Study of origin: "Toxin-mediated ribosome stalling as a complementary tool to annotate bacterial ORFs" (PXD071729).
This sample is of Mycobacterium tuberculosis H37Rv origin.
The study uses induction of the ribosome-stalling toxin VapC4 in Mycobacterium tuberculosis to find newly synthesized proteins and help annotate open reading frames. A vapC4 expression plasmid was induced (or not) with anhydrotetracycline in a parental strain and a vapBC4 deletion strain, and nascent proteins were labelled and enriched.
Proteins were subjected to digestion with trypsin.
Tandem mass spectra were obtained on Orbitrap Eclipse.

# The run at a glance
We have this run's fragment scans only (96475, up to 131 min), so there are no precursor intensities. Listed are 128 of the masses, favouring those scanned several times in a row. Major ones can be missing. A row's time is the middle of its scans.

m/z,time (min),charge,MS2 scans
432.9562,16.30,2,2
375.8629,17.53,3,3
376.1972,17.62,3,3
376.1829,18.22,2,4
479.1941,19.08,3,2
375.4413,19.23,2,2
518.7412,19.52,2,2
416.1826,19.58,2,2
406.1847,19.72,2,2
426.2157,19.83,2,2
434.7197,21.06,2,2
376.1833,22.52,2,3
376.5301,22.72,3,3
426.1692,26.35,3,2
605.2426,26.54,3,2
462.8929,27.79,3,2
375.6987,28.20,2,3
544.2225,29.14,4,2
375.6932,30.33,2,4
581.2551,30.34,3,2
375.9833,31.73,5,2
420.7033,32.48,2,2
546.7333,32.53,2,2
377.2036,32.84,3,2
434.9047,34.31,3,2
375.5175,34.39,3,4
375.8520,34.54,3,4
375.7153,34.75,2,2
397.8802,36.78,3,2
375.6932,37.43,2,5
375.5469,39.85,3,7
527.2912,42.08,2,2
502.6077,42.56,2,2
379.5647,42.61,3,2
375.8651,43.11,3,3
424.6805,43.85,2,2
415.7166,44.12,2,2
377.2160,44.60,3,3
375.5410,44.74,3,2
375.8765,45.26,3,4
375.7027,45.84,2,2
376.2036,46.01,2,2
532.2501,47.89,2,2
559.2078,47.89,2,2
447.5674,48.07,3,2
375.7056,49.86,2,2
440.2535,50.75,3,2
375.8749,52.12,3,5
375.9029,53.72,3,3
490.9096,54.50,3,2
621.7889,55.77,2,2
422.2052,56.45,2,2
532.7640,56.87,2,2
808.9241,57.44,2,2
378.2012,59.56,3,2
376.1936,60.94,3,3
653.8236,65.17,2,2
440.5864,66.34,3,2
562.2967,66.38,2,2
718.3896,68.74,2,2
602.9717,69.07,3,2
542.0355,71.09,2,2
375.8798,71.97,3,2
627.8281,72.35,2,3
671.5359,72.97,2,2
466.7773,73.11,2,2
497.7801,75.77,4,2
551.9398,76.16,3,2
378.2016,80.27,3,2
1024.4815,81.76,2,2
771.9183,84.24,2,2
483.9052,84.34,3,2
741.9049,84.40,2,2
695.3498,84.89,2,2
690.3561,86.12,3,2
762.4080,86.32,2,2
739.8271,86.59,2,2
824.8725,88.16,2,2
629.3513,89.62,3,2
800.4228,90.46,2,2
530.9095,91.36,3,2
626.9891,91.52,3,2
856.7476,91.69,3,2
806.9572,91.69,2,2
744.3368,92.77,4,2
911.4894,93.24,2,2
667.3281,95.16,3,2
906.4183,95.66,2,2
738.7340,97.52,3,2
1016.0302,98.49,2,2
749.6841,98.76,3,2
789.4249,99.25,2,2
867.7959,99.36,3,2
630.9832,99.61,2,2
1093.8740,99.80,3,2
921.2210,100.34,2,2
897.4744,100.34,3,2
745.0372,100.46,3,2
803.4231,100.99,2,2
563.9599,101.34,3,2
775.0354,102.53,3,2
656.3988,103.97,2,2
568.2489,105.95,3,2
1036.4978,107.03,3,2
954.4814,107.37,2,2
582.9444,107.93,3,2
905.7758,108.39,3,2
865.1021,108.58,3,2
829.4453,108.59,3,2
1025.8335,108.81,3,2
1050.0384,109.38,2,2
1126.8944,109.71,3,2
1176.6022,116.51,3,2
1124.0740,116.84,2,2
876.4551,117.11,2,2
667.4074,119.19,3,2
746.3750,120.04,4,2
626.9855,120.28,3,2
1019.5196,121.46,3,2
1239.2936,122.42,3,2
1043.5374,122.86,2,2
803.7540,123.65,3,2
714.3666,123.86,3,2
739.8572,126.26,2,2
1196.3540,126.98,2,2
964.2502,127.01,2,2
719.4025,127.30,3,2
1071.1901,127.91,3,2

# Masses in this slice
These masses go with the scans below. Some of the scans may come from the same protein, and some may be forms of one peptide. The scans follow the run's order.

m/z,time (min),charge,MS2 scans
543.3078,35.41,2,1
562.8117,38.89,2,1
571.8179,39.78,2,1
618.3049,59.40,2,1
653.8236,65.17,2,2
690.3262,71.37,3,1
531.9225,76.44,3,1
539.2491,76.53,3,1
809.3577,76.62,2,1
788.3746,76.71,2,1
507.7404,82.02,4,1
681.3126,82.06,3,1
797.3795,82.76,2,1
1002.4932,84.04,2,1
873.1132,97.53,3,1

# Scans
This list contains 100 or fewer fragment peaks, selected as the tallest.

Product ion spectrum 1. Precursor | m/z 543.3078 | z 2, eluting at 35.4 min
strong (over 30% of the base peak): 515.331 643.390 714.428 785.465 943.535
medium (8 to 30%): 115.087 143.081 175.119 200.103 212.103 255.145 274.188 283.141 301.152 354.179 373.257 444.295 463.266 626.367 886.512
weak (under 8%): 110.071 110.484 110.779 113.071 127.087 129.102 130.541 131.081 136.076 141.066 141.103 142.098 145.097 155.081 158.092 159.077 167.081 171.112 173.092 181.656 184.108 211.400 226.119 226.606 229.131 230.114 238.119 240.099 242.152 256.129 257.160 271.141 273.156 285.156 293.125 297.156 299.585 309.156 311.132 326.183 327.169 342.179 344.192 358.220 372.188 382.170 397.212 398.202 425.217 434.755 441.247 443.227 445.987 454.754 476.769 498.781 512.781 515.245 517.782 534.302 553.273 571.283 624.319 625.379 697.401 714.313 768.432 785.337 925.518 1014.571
Peptide matches:
1) AAGTAAQAAVVR	99%
Protein: ESAT-6-like protein EsxB (esxB, P9WNK5)
Peak labels: y7 714.43; y8 785.47; y6 643.39; y5 515.33; y10 943.54; y4 444.30; b4-H2O 283.14; b5-H2O 354.18; internal AGT-H2O 212.10; y1 175.12; a2 115.09; b2 143.08; b4 301.15; y10-H2O 2+ 463.27; y9 886.51; b3 200.10; y2 274.19; y3 373.26; y6-NH3 626.37; b6-H2O 425.22; y10-H2O 925.52; b5 372.19; internal GT 159.08; internal AAQ 271.14; y7-NH3 697.40; internal AGT 230.11; internal TA-H2O 155.08; internal GT-CO 131.08; internal GT-H2O 141.07; y2-NH3 257.16; y9-H2O 2+ 434.76; internal TA-CO 145.10; a5 344.19; y1-NH3 158.09; y11-H2O 2+ 498.78; p-H2O 2+ 534.30; internal AAQA 342.18; a4 273.16; b6 443.23; b7-H2O 553.27; y8-NH3 768.43; y11 1014.57; internal AV 171.11; internal TA 173.09; b7 571.28; internal AAV 242.15

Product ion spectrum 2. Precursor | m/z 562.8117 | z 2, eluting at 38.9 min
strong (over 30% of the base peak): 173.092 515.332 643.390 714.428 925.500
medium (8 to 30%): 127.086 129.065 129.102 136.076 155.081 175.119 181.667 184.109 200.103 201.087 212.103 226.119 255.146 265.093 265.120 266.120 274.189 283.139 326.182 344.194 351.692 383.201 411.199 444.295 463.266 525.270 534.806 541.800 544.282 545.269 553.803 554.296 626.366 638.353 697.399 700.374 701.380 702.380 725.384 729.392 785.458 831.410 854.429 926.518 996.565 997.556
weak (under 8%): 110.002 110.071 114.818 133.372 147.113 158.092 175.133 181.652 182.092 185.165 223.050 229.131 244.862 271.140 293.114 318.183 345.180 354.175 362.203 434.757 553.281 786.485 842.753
Against scan 1, the neutral mass is about 39.01 Da heavier. The peaks in common include that scan's y1, y2, y4, y5, y6, y7 and y8. Moved by the same mass: scan 1's b5 to 411.20 (b6 here).
Peptide matches:
1) GAAGT(-h2o)AAQAAVVR	90%
Protein: ESAT-6-like protein EsxB (esxB, P9WNK5)
Peak labels: y7 714.43; y6 643.39; y5 515.33; y1 175.12; y4 444.30; y10 2+ 463.27; y11 996.57; y8 785.46; b6 411.20; internal AGT(-h2o) 212.10; internal AAGT(-h2o) 283.14; p-NH3 2+ 554.30; b2 129.07; internal T(-h2o)AA 226.12; y7-NH3 697.40; y2 274.19; y6-NH3 626.37; p-H2O 2+ 553.80; b3 200.10; b3-H2O 182.09; y9 2+ 434.76; y1-NH3 158.09; internal AAQ 271.14

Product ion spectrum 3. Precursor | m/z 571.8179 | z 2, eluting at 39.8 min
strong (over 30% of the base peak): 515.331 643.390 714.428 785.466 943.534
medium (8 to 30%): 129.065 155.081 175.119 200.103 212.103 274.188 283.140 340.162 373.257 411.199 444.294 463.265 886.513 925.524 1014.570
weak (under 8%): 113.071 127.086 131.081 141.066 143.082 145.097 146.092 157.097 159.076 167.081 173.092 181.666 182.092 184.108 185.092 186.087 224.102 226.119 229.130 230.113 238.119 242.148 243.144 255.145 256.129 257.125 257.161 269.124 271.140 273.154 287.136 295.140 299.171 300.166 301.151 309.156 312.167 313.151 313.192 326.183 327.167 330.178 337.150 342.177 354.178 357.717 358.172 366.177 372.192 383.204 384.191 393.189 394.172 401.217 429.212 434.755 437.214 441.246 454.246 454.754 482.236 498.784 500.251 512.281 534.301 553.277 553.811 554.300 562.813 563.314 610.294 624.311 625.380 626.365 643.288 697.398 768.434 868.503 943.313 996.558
Compared with scan 2, this peptide measures about 18.01 Da heavier. Recurring here: that scan's b3, y1, y2, y4, y5, y6, y7 and y8. Shifted by that mass: that scan's b6 to 429.21, y11 to 1014.57.
Peptide matches:
1) GAAGTAAQAAVVR	99%
Protein: ESAT-6-like protein EsxB (esxB, P9WNK5)
Peak labels: y7 714.43; y8 785.47; y6 643.39; y10 943.53; y5 515.33; y9 886.51; y4 444.29; internal AGT-H2O 212.10; b6-H2O 411.20; y1 175.12; b5-H2O 340.16; internal TA-H2O 155.08; y10-H2O 2+ 463.27; y10-H2O 925.52; b2 129.07; y2 274.19; b3 200.10; y11 1014.57; y3 373.26; b7-H2O 482.24; y11-H2O 2+ 498.78; internal AGT 230.11; y9-H2O 2+ 434.76; y6-NH3 626.37; b5 358.17; b4 257.13; y11-H2O 996.56; y7-NH3 697.40; internal AAGT 301.15; internal AAQ 271.14; p-H2O 2+ 13C 563.31; y8-NH3 768.43; a4 229.13; p-H2O 2+ 562.81; a5 330.18; internal GT-H2O 141.07; b6 429.21; internal GT 159.08; y2-NH3 257.16; b3-H2O 182.09; internal AAQA 342.18; b7 500.25; a6 401.22; b8-H2O 610.29; y9-H2O 868.50; y12-H2O 2+ 534.30; internal TA-CO 145.10; y7 2+ 357.72; internal TA 173.09; internal GT-CO 131.08; internal AA 143.08; internal TAAQ 372.19

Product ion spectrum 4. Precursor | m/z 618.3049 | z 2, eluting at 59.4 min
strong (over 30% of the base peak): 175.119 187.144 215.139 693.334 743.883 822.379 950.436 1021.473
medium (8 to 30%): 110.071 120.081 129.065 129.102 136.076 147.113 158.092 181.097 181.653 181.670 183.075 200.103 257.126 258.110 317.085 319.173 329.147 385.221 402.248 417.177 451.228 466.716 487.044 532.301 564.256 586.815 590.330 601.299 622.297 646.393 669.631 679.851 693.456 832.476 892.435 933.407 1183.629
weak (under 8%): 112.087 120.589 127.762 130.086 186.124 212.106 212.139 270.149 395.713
Peptide matches:
1) TLAQEAGNFER	99%
Protein: ESAT-6-like protein EsxB (esxB, P9WNK5)
Peak labels: a2 187.14; y9 1021.47; y6 693.33; y7 822.38; y1 175.12; b2 215.14; y8 950.44; y5 622.30; y8-H2O 2+ 466.72; internal AQ 200.10; internal AQE 329.15; y3 451.23; imm. F 120.08; y8-NH3 933.41; internal QE 258.11; internal AG 129.07; y1-NH3 158.09; imm. R-NH3 112.09

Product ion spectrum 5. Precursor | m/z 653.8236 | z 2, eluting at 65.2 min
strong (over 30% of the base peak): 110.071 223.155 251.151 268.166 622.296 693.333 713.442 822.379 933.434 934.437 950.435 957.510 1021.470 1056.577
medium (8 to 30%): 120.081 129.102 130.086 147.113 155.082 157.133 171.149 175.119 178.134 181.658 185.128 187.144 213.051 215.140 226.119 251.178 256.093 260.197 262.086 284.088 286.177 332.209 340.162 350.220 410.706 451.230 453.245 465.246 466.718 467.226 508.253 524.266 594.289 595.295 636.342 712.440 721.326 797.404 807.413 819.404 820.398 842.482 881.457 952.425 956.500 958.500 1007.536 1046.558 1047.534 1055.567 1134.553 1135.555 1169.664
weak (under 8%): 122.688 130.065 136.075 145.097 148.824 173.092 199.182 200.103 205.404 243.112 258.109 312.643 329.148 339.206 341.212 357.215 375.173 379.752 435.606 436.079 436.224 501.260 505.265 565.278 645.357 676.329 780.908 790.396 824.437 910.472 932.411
Against scan 4, this peptide measures about 71.04 Da heavier. Recurring here: scan 4's y1, y3, y5, y6, y7, y8 and y9. Shifted by that mass: that scan's b2 to 286.18 (b3 here).
Peptide matches:
1) ATLAQEAGNFER	99%
Protein: ESAT-6-like protein EsxB (esxB, P9WNK5)
Peak labels: y9 1021.47; y7 822.38; b3-H2O 268.17; y6 693.33; y8 950.44; y5 622.30; y1 175.12; y10 13C 1135.56; y8-H2O 2+ 466.72; b2-H2O 155.08; b3 286.18; y10 1134.55; y3 451.23; imm. F 120.08; y4 565.28; b4 357.22; b2 173.09; internal AQE 329.15; internal EAG 258.11; internal AGN 243.11; b4-H2O 339.21; a2 145.10

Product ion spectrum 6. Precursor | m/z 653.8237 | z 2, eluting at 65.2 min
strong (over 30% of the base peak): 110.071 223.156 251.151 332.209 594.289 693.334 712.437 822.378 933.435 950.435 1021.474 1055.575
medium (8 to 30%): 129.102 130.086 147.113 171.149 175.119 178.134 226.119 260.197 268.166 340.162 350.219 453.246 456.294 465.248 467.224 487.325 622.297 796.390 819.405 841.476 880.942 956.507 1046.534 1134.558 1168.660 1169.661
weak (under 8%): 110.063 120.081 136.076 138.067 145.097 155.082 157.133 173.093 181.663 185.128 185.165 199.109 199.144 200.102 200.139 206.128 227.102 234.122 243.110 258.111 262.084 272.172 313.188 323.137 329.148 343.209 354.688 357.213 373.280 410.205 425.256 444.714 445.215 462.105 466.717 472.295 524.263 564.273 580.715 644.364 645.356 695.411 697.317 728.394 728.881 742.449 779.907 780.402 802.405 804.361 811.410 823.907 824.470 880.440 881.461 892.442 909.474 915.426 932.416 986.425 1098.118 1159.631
The same precursor as scan 5 and at about the same time. The peaks in common include scan 5's b4, y1, y5, y6, y7, y8, y9 and y10.
Peptide matches:
1) ATLAQEAGNFER	99%
Protein: ESAT-6-like protein EsxB (esxB, P9WNK5)
Peak labels: y7 822.38; y9 1021.47; y6 693.33; y8 950.44; b3-H2O 268.17; y5 622.30; y1 175.12; y10 1134.56; b2 173.09; y7-H2O 804.36; b2-H2O 155.08; imm. F 120.08; b4 357.21; y8-H2O 2+ 466.72; a2 145.10

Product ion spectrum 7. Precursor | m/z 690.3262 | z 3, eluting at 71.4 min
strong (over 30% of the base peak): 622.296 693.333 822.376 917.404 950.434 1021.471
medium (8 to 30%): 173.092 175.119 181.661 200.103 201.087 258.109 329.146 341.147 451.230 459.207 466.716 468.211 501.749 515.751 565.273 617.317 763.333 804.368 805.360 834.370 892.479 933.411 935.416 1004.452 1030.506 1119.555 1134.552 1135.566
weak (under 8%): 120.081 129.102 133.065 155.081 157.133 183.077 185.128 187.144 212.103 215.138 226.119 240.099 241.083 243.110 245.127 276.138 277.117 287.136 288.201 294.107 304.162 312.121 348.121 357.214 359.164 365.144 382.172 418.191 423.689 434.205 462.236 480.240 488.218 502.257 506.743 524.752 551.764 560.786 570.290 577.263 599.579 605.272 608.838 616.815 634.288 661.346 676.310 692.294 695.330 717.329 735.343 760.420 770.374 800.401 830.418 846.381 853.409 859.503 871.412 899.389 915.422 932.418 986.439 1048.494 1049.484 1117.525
Against scan 6, this peptide measures about 762.32 Da heavier. Recurring here: scan 6's y1, y5, y6, y7, y8, y9 and y10. Moved by the same mass: scan 6's b2 to 935.42 (b9 here).
Peptide matches:
1) AEM(ox)KTDAATLAQEAGNFER	99%
Protein: ESAT-6-like protein EsxB (esxB, P9WNK5)
Peak labels: y6 693.33; y5 622.30; y7 822.38; y8 950.43; b9-H2O 917.40; y9 1021.47; b9 935.42; b9-H2O 2+ 459.21; y8-NH3 933.41; y1 175.12; b8 834.37; b10-H2O 2+ 515.75; y8-H2O 2+ 466.72; b7 763.33; b9 2+ 468.21; b2 201.09; internal AQ 200.10; internal QE 258.11; y4 565.27; internal AQE 329.15; y7-H2O 804.37; y9-NH3 1004.45; a2 173.09; y10 1134.55; y3 451.23; y5-NH3 605.27; b6 692.29; y8-H2O 932.42; internal TL-CO 187.14; internal TL 215.14; b10 1048.49; b8-CH4SO 770.37; y2 304.16; b7 2+ 382.17; b3 348.12; internal QE-H2O 240.10; y6-NH3 676.31; b2-H2O 183.08; imm. F 120.08; b10 2+ 524.75; b9-CH4SO 871.41; internal M(ox)K 276.14; internal AGN 243.11; internal LA 185.13; internal FE 277.12; y10-NH3 1117.53; b11-NH3 2+ 551.76; b5 577.26; y3 2+ 226.12; internal LA-CO 157.13; y3-NH3 434.21; y2-NH3 287.14; internal AATL 357.21

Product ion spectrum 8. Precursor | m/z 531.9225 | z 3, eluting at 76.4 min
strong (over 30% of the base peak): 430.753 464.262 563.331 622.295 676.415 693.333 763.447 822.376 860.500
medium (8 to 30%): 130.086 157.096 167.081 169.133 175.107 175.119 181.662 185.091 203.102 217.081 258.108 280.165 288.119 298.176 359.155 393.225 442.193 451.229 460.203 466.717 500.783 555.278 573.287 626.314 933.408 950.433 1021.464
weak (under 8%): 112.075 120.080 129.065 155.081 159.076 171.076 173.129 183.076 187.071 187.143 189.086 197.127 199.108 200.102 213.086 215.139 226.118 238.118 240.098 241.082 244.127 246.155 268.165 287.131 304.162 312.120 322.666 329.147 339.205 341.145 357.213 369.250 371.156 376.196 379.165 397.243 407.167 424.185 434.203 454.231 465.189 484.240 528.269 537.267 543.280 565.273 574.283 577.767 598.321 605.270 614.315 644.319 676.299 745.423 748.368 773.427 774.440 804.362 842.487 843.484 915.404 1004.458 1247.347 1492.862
Against scan 6, this peptide measures about 287.11 Da heavier. Recurring here: that scan's y1, y5, y6, y7, y8 and y9. Moved by the same mass: that scan's b2 to 460.20 (b5 here), b4 to 644.32 (b7 here).
Peptide matches:
1) TDAATLAQEAGNFER	99%
Protein: ESAT-6-like protein EsxB (esxB, P9WNK5)
Peak labels: y5 622.30; y6 693.33; y7 822.38; b6-H2O 555.28; b2 217.08; b5-H2O 442.19; y8-NH3 933.41; b6 573.29; y1 175.12; b3 288.12; y8 950.43; internal DAA 258.11; b5 460.20; y9 1021.46; b4 359.16; y3 451.23; y8-H2O 2+ 466.72; b7-H2O 626.31; b4-H2O 341.15; y4 565.27; a2 189.09; y5-NH3 605.27; y7-H2O 804.36; internal AAT 244.13; y3 2+ 226.12; internal AATL 357.21; y2 304.16; y3-NH3 434.20; internal AQE 329.15; b7 644.32; y6-NH3 676.30; y2-NH3 287.13; imm. F 120.08
Further peaks fit a co-eluting peptide: TTPSIVAFAR, 2+, precursor 531.80. Ions: b2 203.10; y2 246.16; y3 393.23; y4 464.26; y5 563.33; y6 676.42; y7 763.45; y8 860.50

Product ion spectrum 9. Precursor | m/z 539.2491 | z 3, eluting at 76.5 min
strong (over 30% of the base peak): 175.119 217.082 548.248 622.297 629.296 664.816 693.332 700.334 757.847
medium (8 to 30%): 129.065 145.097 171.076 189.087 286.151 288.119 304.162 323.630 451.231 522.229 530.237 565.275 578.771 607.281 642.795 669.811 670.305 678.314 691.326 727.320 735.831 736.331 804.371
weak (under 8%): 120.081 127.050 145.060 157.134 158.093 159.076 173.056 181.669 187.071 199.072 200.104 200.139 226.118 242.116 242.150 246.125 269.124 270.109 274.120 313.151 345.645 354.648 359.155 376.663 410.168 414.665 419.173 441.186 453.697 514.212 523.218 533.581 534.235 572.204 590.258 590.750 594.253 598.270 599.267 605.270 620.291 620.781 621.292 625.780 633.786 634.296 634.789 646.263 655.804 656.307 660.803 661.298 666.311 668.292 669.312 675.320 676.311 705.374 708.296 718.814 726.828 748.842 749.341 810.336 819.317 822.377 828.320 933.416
Peptide matches: no peptide assigned

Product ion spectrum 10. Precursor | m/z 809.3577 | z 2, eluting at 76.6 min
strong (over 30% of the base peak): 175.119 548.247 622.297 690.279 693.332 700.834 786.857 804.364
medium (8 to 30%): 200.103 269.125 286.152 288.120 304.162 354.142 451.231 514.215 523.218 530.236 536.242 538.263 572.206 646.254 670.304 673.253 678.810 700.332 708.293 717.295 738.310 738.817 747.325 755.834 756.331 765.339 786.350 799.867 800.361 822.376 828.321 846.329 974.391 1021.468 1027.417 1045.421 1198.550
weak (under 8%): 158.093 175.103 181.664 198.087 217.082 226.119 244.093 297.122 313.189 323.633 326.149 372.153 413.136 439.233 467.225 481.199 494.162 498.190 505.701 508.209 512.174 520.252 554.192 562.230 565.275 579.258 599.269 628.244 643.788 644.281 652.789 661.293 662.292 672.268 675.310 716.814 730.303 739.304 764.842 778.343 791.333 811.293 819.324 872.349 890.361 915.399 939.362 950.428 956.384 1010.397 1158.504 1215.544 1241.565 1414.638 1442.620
Compared with scan 8, this peptide measures about 23.96 Da heavier. Recurring here: that scan's b2, b3, y1, y2, y3, y4, y5 and y6. Moved by the same mass: scan 8's y7 to 846.33, y8 to 974.39, y9 to 1045.42.
Peptide matches:
1) TDAATLAQEAGNFER plus an aluminium ion in place of three protons (+23.958 Da), site not determined	90%
Protein: ESAT-6-like protein EsxB (esxB, P9WNK5)
Peak labels: y4-NH3 548.25; y1 175.12; y6 693.33; y5 622.30; y2-H2O 286.15; y7-H2O 828.32; y2 304.16; y3 451.23; p-H2O 2+ 800.36; y9 1045.42; y9 2+ 523.22; y9-H2O 1027.42; y9-H2O 2+ 514.22; y8 974.39; b3 288.12; y7 846.33; y8-H2O 956.38; b2 217.08; y4 565.28; y10 1158.50; y1-NH3 158.09; internal LAQ 313.19

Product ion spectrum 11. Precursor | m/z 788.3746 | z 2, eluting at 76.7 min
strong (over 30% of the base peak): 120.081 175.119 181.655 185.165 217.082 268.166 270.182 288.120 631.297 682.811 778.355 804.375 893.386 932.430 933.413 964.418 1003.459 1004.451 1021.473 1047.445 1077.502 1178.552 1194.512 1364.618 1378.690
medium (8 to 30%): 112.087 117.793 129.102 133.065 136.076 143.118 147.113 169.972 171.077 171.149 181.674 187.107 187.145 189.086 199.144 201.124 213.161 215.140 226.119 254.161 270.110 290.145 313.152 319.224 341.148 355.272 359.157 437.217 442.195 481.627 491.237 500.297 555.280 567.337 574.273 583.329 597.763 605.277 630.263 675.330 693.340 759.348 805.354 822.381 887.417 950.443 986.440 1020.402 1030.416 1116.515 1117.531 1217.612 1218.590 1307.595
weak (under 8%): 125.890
Compared with scan 8, the neutral mass is about 18.01 Da lighter. Recurring here: scan 8's b2, b3, b4, y1, y6, y7, y8 and y9. Shifted by that mass: that scan's b5 to 442.20, b6 to 555.28.
Peptide matches:
1) TDAAT(-h2o)LAQEAGNFER	75%
2) TDAATLAQE(-h2o)AGNFER	5%
3) none of these	20%
Positional isomers that this scan does not fully resolve.
Protein: ESAT-6-like protein EsxB (esxB, P9WNK5), if the peptide is right
Peak labels (top candidate): y1 175.12; y9-NH3 1004.45; b3 288.12; b2 217.08; y9-H2O 1003.46; y9 1021.47; imm. F 120.08; y8-H2O 932.43; internal AT(-h2o)L 268.17; y7-H2O 804.38; y8-NH3 933.41; y10-NH3 1117.53; b5 442.20; y11 1217.61; b4-H2O 341.15; y6-H2O 675.33; y8 950.44; internal AAT(-h2o) 226.12; y7-NH3 805.35; y6 693.34; b4 359.16; y7 822.38; b6 555.28; y5-NH3 605.28; b3-H2O 270.11; a2 189.09; imm. R-NH3 112.09

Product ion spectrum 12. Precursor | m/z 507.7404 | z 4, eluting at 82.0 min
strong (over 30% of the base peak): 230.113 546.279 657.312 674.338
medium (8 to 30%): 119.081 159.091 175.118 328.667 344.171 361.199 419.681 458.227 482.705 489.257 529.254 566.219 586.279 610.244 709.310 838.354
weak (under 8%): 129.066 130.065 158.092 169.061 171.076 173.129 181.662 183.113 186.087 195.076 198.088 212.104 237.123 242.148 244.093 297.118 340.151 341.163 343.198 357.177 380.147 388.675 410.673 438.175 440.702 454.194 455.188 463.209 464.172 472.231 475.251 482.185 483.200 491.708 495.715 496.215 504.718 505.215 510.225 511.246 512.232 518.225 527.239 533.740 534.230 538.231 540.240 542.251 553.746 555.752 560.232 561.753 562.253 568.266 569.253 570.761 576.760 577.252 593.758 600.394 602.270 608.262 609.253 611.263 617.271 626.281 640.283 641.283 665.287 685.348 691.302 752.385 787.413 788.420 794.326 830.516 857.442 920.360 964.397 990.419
Peptide matches:
1) TQIDQVESTAGSLQGQWR with an aluminium ion in place of three protons (+23.958 Da); the site is not settled	90%
Protein: ESAT-6-like protein EsxB (esxB, P9WNK5)
Peak labels: y4 546.28; y5-NH3 657.31; y5 674.34; b2 230.11; y2 361.20; y1 175.12; b5 610.24; b6 709.31; y4-NH3 529.25; b7 838.35; y2-NH3 344.17; imm. W 159.09; y3 489.26; y3-NH3 472.23; b4 482.19; b3 343.20; internal QG 186.09; internal QVE 357.18; y1-NH3 158.09; b2-H2O 212.10; internal AG 129.07; b4-H2O 464.17; b6-H2O 691.30; internal QI 242.15

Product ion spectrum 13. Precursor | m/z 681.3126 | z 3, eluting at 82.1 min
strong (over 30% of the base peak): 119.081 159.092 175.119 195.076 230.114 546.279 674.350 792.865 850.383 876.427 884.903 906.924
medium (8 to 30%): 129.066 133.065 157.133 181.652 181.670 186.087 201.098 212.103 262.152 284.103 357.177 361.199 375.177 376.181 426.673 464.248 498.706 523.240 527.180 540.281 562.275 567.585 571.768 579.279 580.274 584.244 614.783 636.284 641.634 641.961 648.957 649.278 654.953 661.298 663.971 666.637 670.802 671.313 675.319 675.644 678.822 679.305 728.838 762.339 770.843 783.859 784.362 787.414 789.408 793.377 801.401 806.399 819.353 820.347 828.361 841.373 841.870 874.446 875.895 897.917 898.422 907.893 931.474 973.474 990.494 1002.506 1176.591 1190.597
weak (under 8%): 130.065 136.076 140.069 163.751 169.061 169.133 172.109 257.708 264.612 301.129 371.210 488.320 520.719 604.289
Against scan 12, the neutral mass is about 13.98 Da heavier. The peaks in common include scan 12's b2, y1, y2, y4 and y5.
Peptide matches:
1) TQIDQVESTAGSLQGQWR plus a calcium ion in place of two protons (+37.947 Da), site not determined	90%
Protein: ESAT-6-like protein EsxB (esxB, P9WNK5)
Peak labels: y16 2+ 906.92; b2 230.11; y15 2+ 850.38; imm. W 159.09; y4 546.28; y5 674.35; y1 175.12; y14 2+ 792.87; y16-H2O 2+ 13C 898.42; y9 1002.51; y8 931.47; y14-H2O 2+ 13C 784.36; y15-NH3 2+ 841.87; p-NH3 3+ 675.64; p-H2O 3+ 675.32; y16-H2O 2+ 897.92; y14-H2O 2+ 783.86; y13 2+ 728.84; y15-H2O 2+ 841.37; internal QID 357.18; y6 787.41; y7 874.45; y2 361.20; internal QG 186.09; b2-H2O 212.10; y11 1190.60; y12 2+ 679.31; internal AG 129.07

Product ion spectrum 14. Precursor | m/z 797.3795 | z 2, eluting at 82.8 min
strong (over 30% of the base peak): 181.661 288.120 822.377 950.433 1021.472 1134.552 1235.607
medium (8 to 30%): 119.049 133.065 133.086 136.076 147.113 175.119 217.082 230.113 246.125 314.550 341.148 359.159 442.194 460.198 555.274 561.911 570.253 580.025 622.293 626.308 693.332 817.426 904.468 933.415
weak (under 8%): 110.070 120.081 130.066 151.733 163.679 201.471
Same neutral mass as scan 8, at another charge, but 6 min later. The peaks in common include that scan's b4, b5, y1, y5, y6, y7, y8 and y9.
Peptide matches:
1) TDAATLAQEAGNFER	99%
Protein: ESAT-6-like protein EsxB (esxB, P9WNK5)
Peak labels: y9 1021.47; y8 950.43; b3 288.12; y10 1134.55; y7 822.38; y11 1235.61; y6 693.33; b2 217.08; y5 622.29; y1 175.12; b5-H2O 442.19; y8-NH3 933.42; b4-H2O 341.15; b6-H2O 555.27; b4 359.16; b7-H2O 626.31; b5 460.20; imm. F 120.08

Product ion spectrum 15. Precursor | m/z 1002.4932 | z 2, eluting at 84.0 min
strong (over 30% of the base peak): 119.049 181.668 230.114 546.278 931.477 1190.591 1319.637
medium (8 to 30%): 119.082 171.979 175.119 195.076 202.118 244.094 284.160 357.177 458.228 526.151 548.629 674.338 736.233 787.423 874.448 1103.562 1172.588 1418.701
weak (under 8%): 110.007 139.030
Compared with scan 12, this peptide measures about 23.96 Da lighter. Shared peaks include scan 12's b2, y1, y4 and y5. Shifted by that mass: scan 12's b4 to 458.23.
Peptide matches:
1) TQIDQVESTAGSLQGQWR	99%
Protein: ESAT-6-like protein EsxB (esxB, P9WNK5)
Peak labels: b2 230.11; y12 1319.64; y11 1190.59; y8 931.48; y4 546.28; y1 175.12; y10 1103.56; y13 1418.70; internal DQ 244.09; internal QID 357.18; y6 787.42; y7 874.45; b4 458.23; y5 674.34; y11-H2O 1172.59; a2 202.12

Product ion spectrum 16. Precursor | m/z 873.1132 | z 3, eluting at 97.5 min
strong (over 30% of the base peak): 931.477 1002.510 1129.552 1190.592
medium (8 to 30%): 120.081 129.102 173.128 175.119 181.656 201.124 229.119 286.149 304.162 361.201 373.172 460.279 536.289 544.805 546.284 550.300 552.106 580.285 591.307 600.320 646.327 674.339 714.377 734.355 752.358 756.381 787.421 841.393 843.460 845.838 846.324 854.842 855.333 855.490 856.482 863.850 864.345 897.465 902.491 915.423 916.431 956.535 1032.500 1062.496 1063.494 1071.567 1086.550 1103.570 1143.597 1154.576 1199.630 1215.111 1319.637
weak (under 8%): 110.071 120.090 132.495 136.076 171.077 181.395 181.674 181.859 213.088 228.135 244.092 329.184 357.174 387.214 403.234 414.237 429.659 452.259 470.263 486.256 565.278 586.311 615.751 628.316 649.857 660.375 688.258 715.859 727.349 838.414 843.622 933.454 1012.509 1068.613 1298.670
Relative to scan 15, the neutral mass is about 613.35 Da heavier. Recurring here: that scan's y1, y4, y5, y6, y8, y10, y11 and y12. Moved by the same mass: that scan's b2 to 843.46 (b8 here), b4 to 1071.57 (b10 here).
Peptide matches:
1) ISGDLKTQIDQVESTAGSLQGQWR	99%
Protein: ESAT-6-like protein EsxB (esxB, P9WNK5)
Peak labels: y8 931.48; y9 1002.51; y11 1190.59; y1 175.12; y12 1319.64; y10 1103.57; y5 674.34; y4 546.28; y6 787.42; b11 2+ 600.32; b10 1071.57; b9 956.54; b11 1199.63; b2 201.12; b8 843.46; b13 2+ 714.38; y10-NH3 1086.55; a2 173.13; b4 373.17; internal DL 229.12; y2 361.20; b10 2+ 536.29; b11-H2O 2+ 591.31; b9-NH3 2+ 470.26; internal DQ 244.09; b12 2+ 649.86; internal QV 228.14; internal SLQ 329.18; internal GDLK 414.24; b5 486.26

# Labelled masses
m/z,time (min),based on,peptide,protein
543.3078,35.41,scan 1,AAGTAAQAAVVR,esxB
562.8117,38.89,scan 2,GAAGT(-h2o)AAQAAVVR,esxB
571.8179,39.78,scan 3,GAAGTAAQAAVVR,esxB
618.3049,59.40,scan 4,TLAQEAGNFER,esxB
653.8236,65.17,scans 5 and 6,ATLAQEAGNFER,esxB
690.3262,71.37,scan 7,AEM(ox)KTDAATLAQEAGNFER,esxB
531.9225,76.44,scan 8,TDAATLAQEAGNFER,esxB
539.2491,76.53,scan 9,unlabelled,-
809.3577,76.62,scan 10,"TDAATLAQEAGNFER plus an aluminium ion in place of three protons (+23.958 Da), site not determined",esxB
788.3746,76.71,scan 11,TDAAT(-h2o)LAQEAGNFER (uncertain),"esxB, if the peptide is right"
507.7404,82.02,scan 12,"TQIDQVESTAGSLQGQWR, carrying an aluminium ion in place of three protons (+23.958 Da) at an undetermined site",esxB
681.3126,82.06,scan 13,TQIDQVESTAGSLQGQWR with a calcium ion in place of two protons (+37.947 Da); the site is not settled,esxB
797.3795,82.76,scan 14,TDAATLAQEAGNFER,esxB
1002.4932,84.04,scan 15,TQIDQVESTAGSLQGQWR,esxB
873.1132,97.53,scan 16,ISGDLKTQIDQVESTAGSLQGQWR,esxB

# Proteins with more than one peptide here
- Scans 1, 2, 3, 4, 5, 6, 7, 8, 10, 12, 13, 14, 15 and 16: 8 peptides of ESAT-6-like protein EsxB (esxB, P9WNK5). These scans cover residues 2-57 of its 100 residues. Scan 11 may belong here too.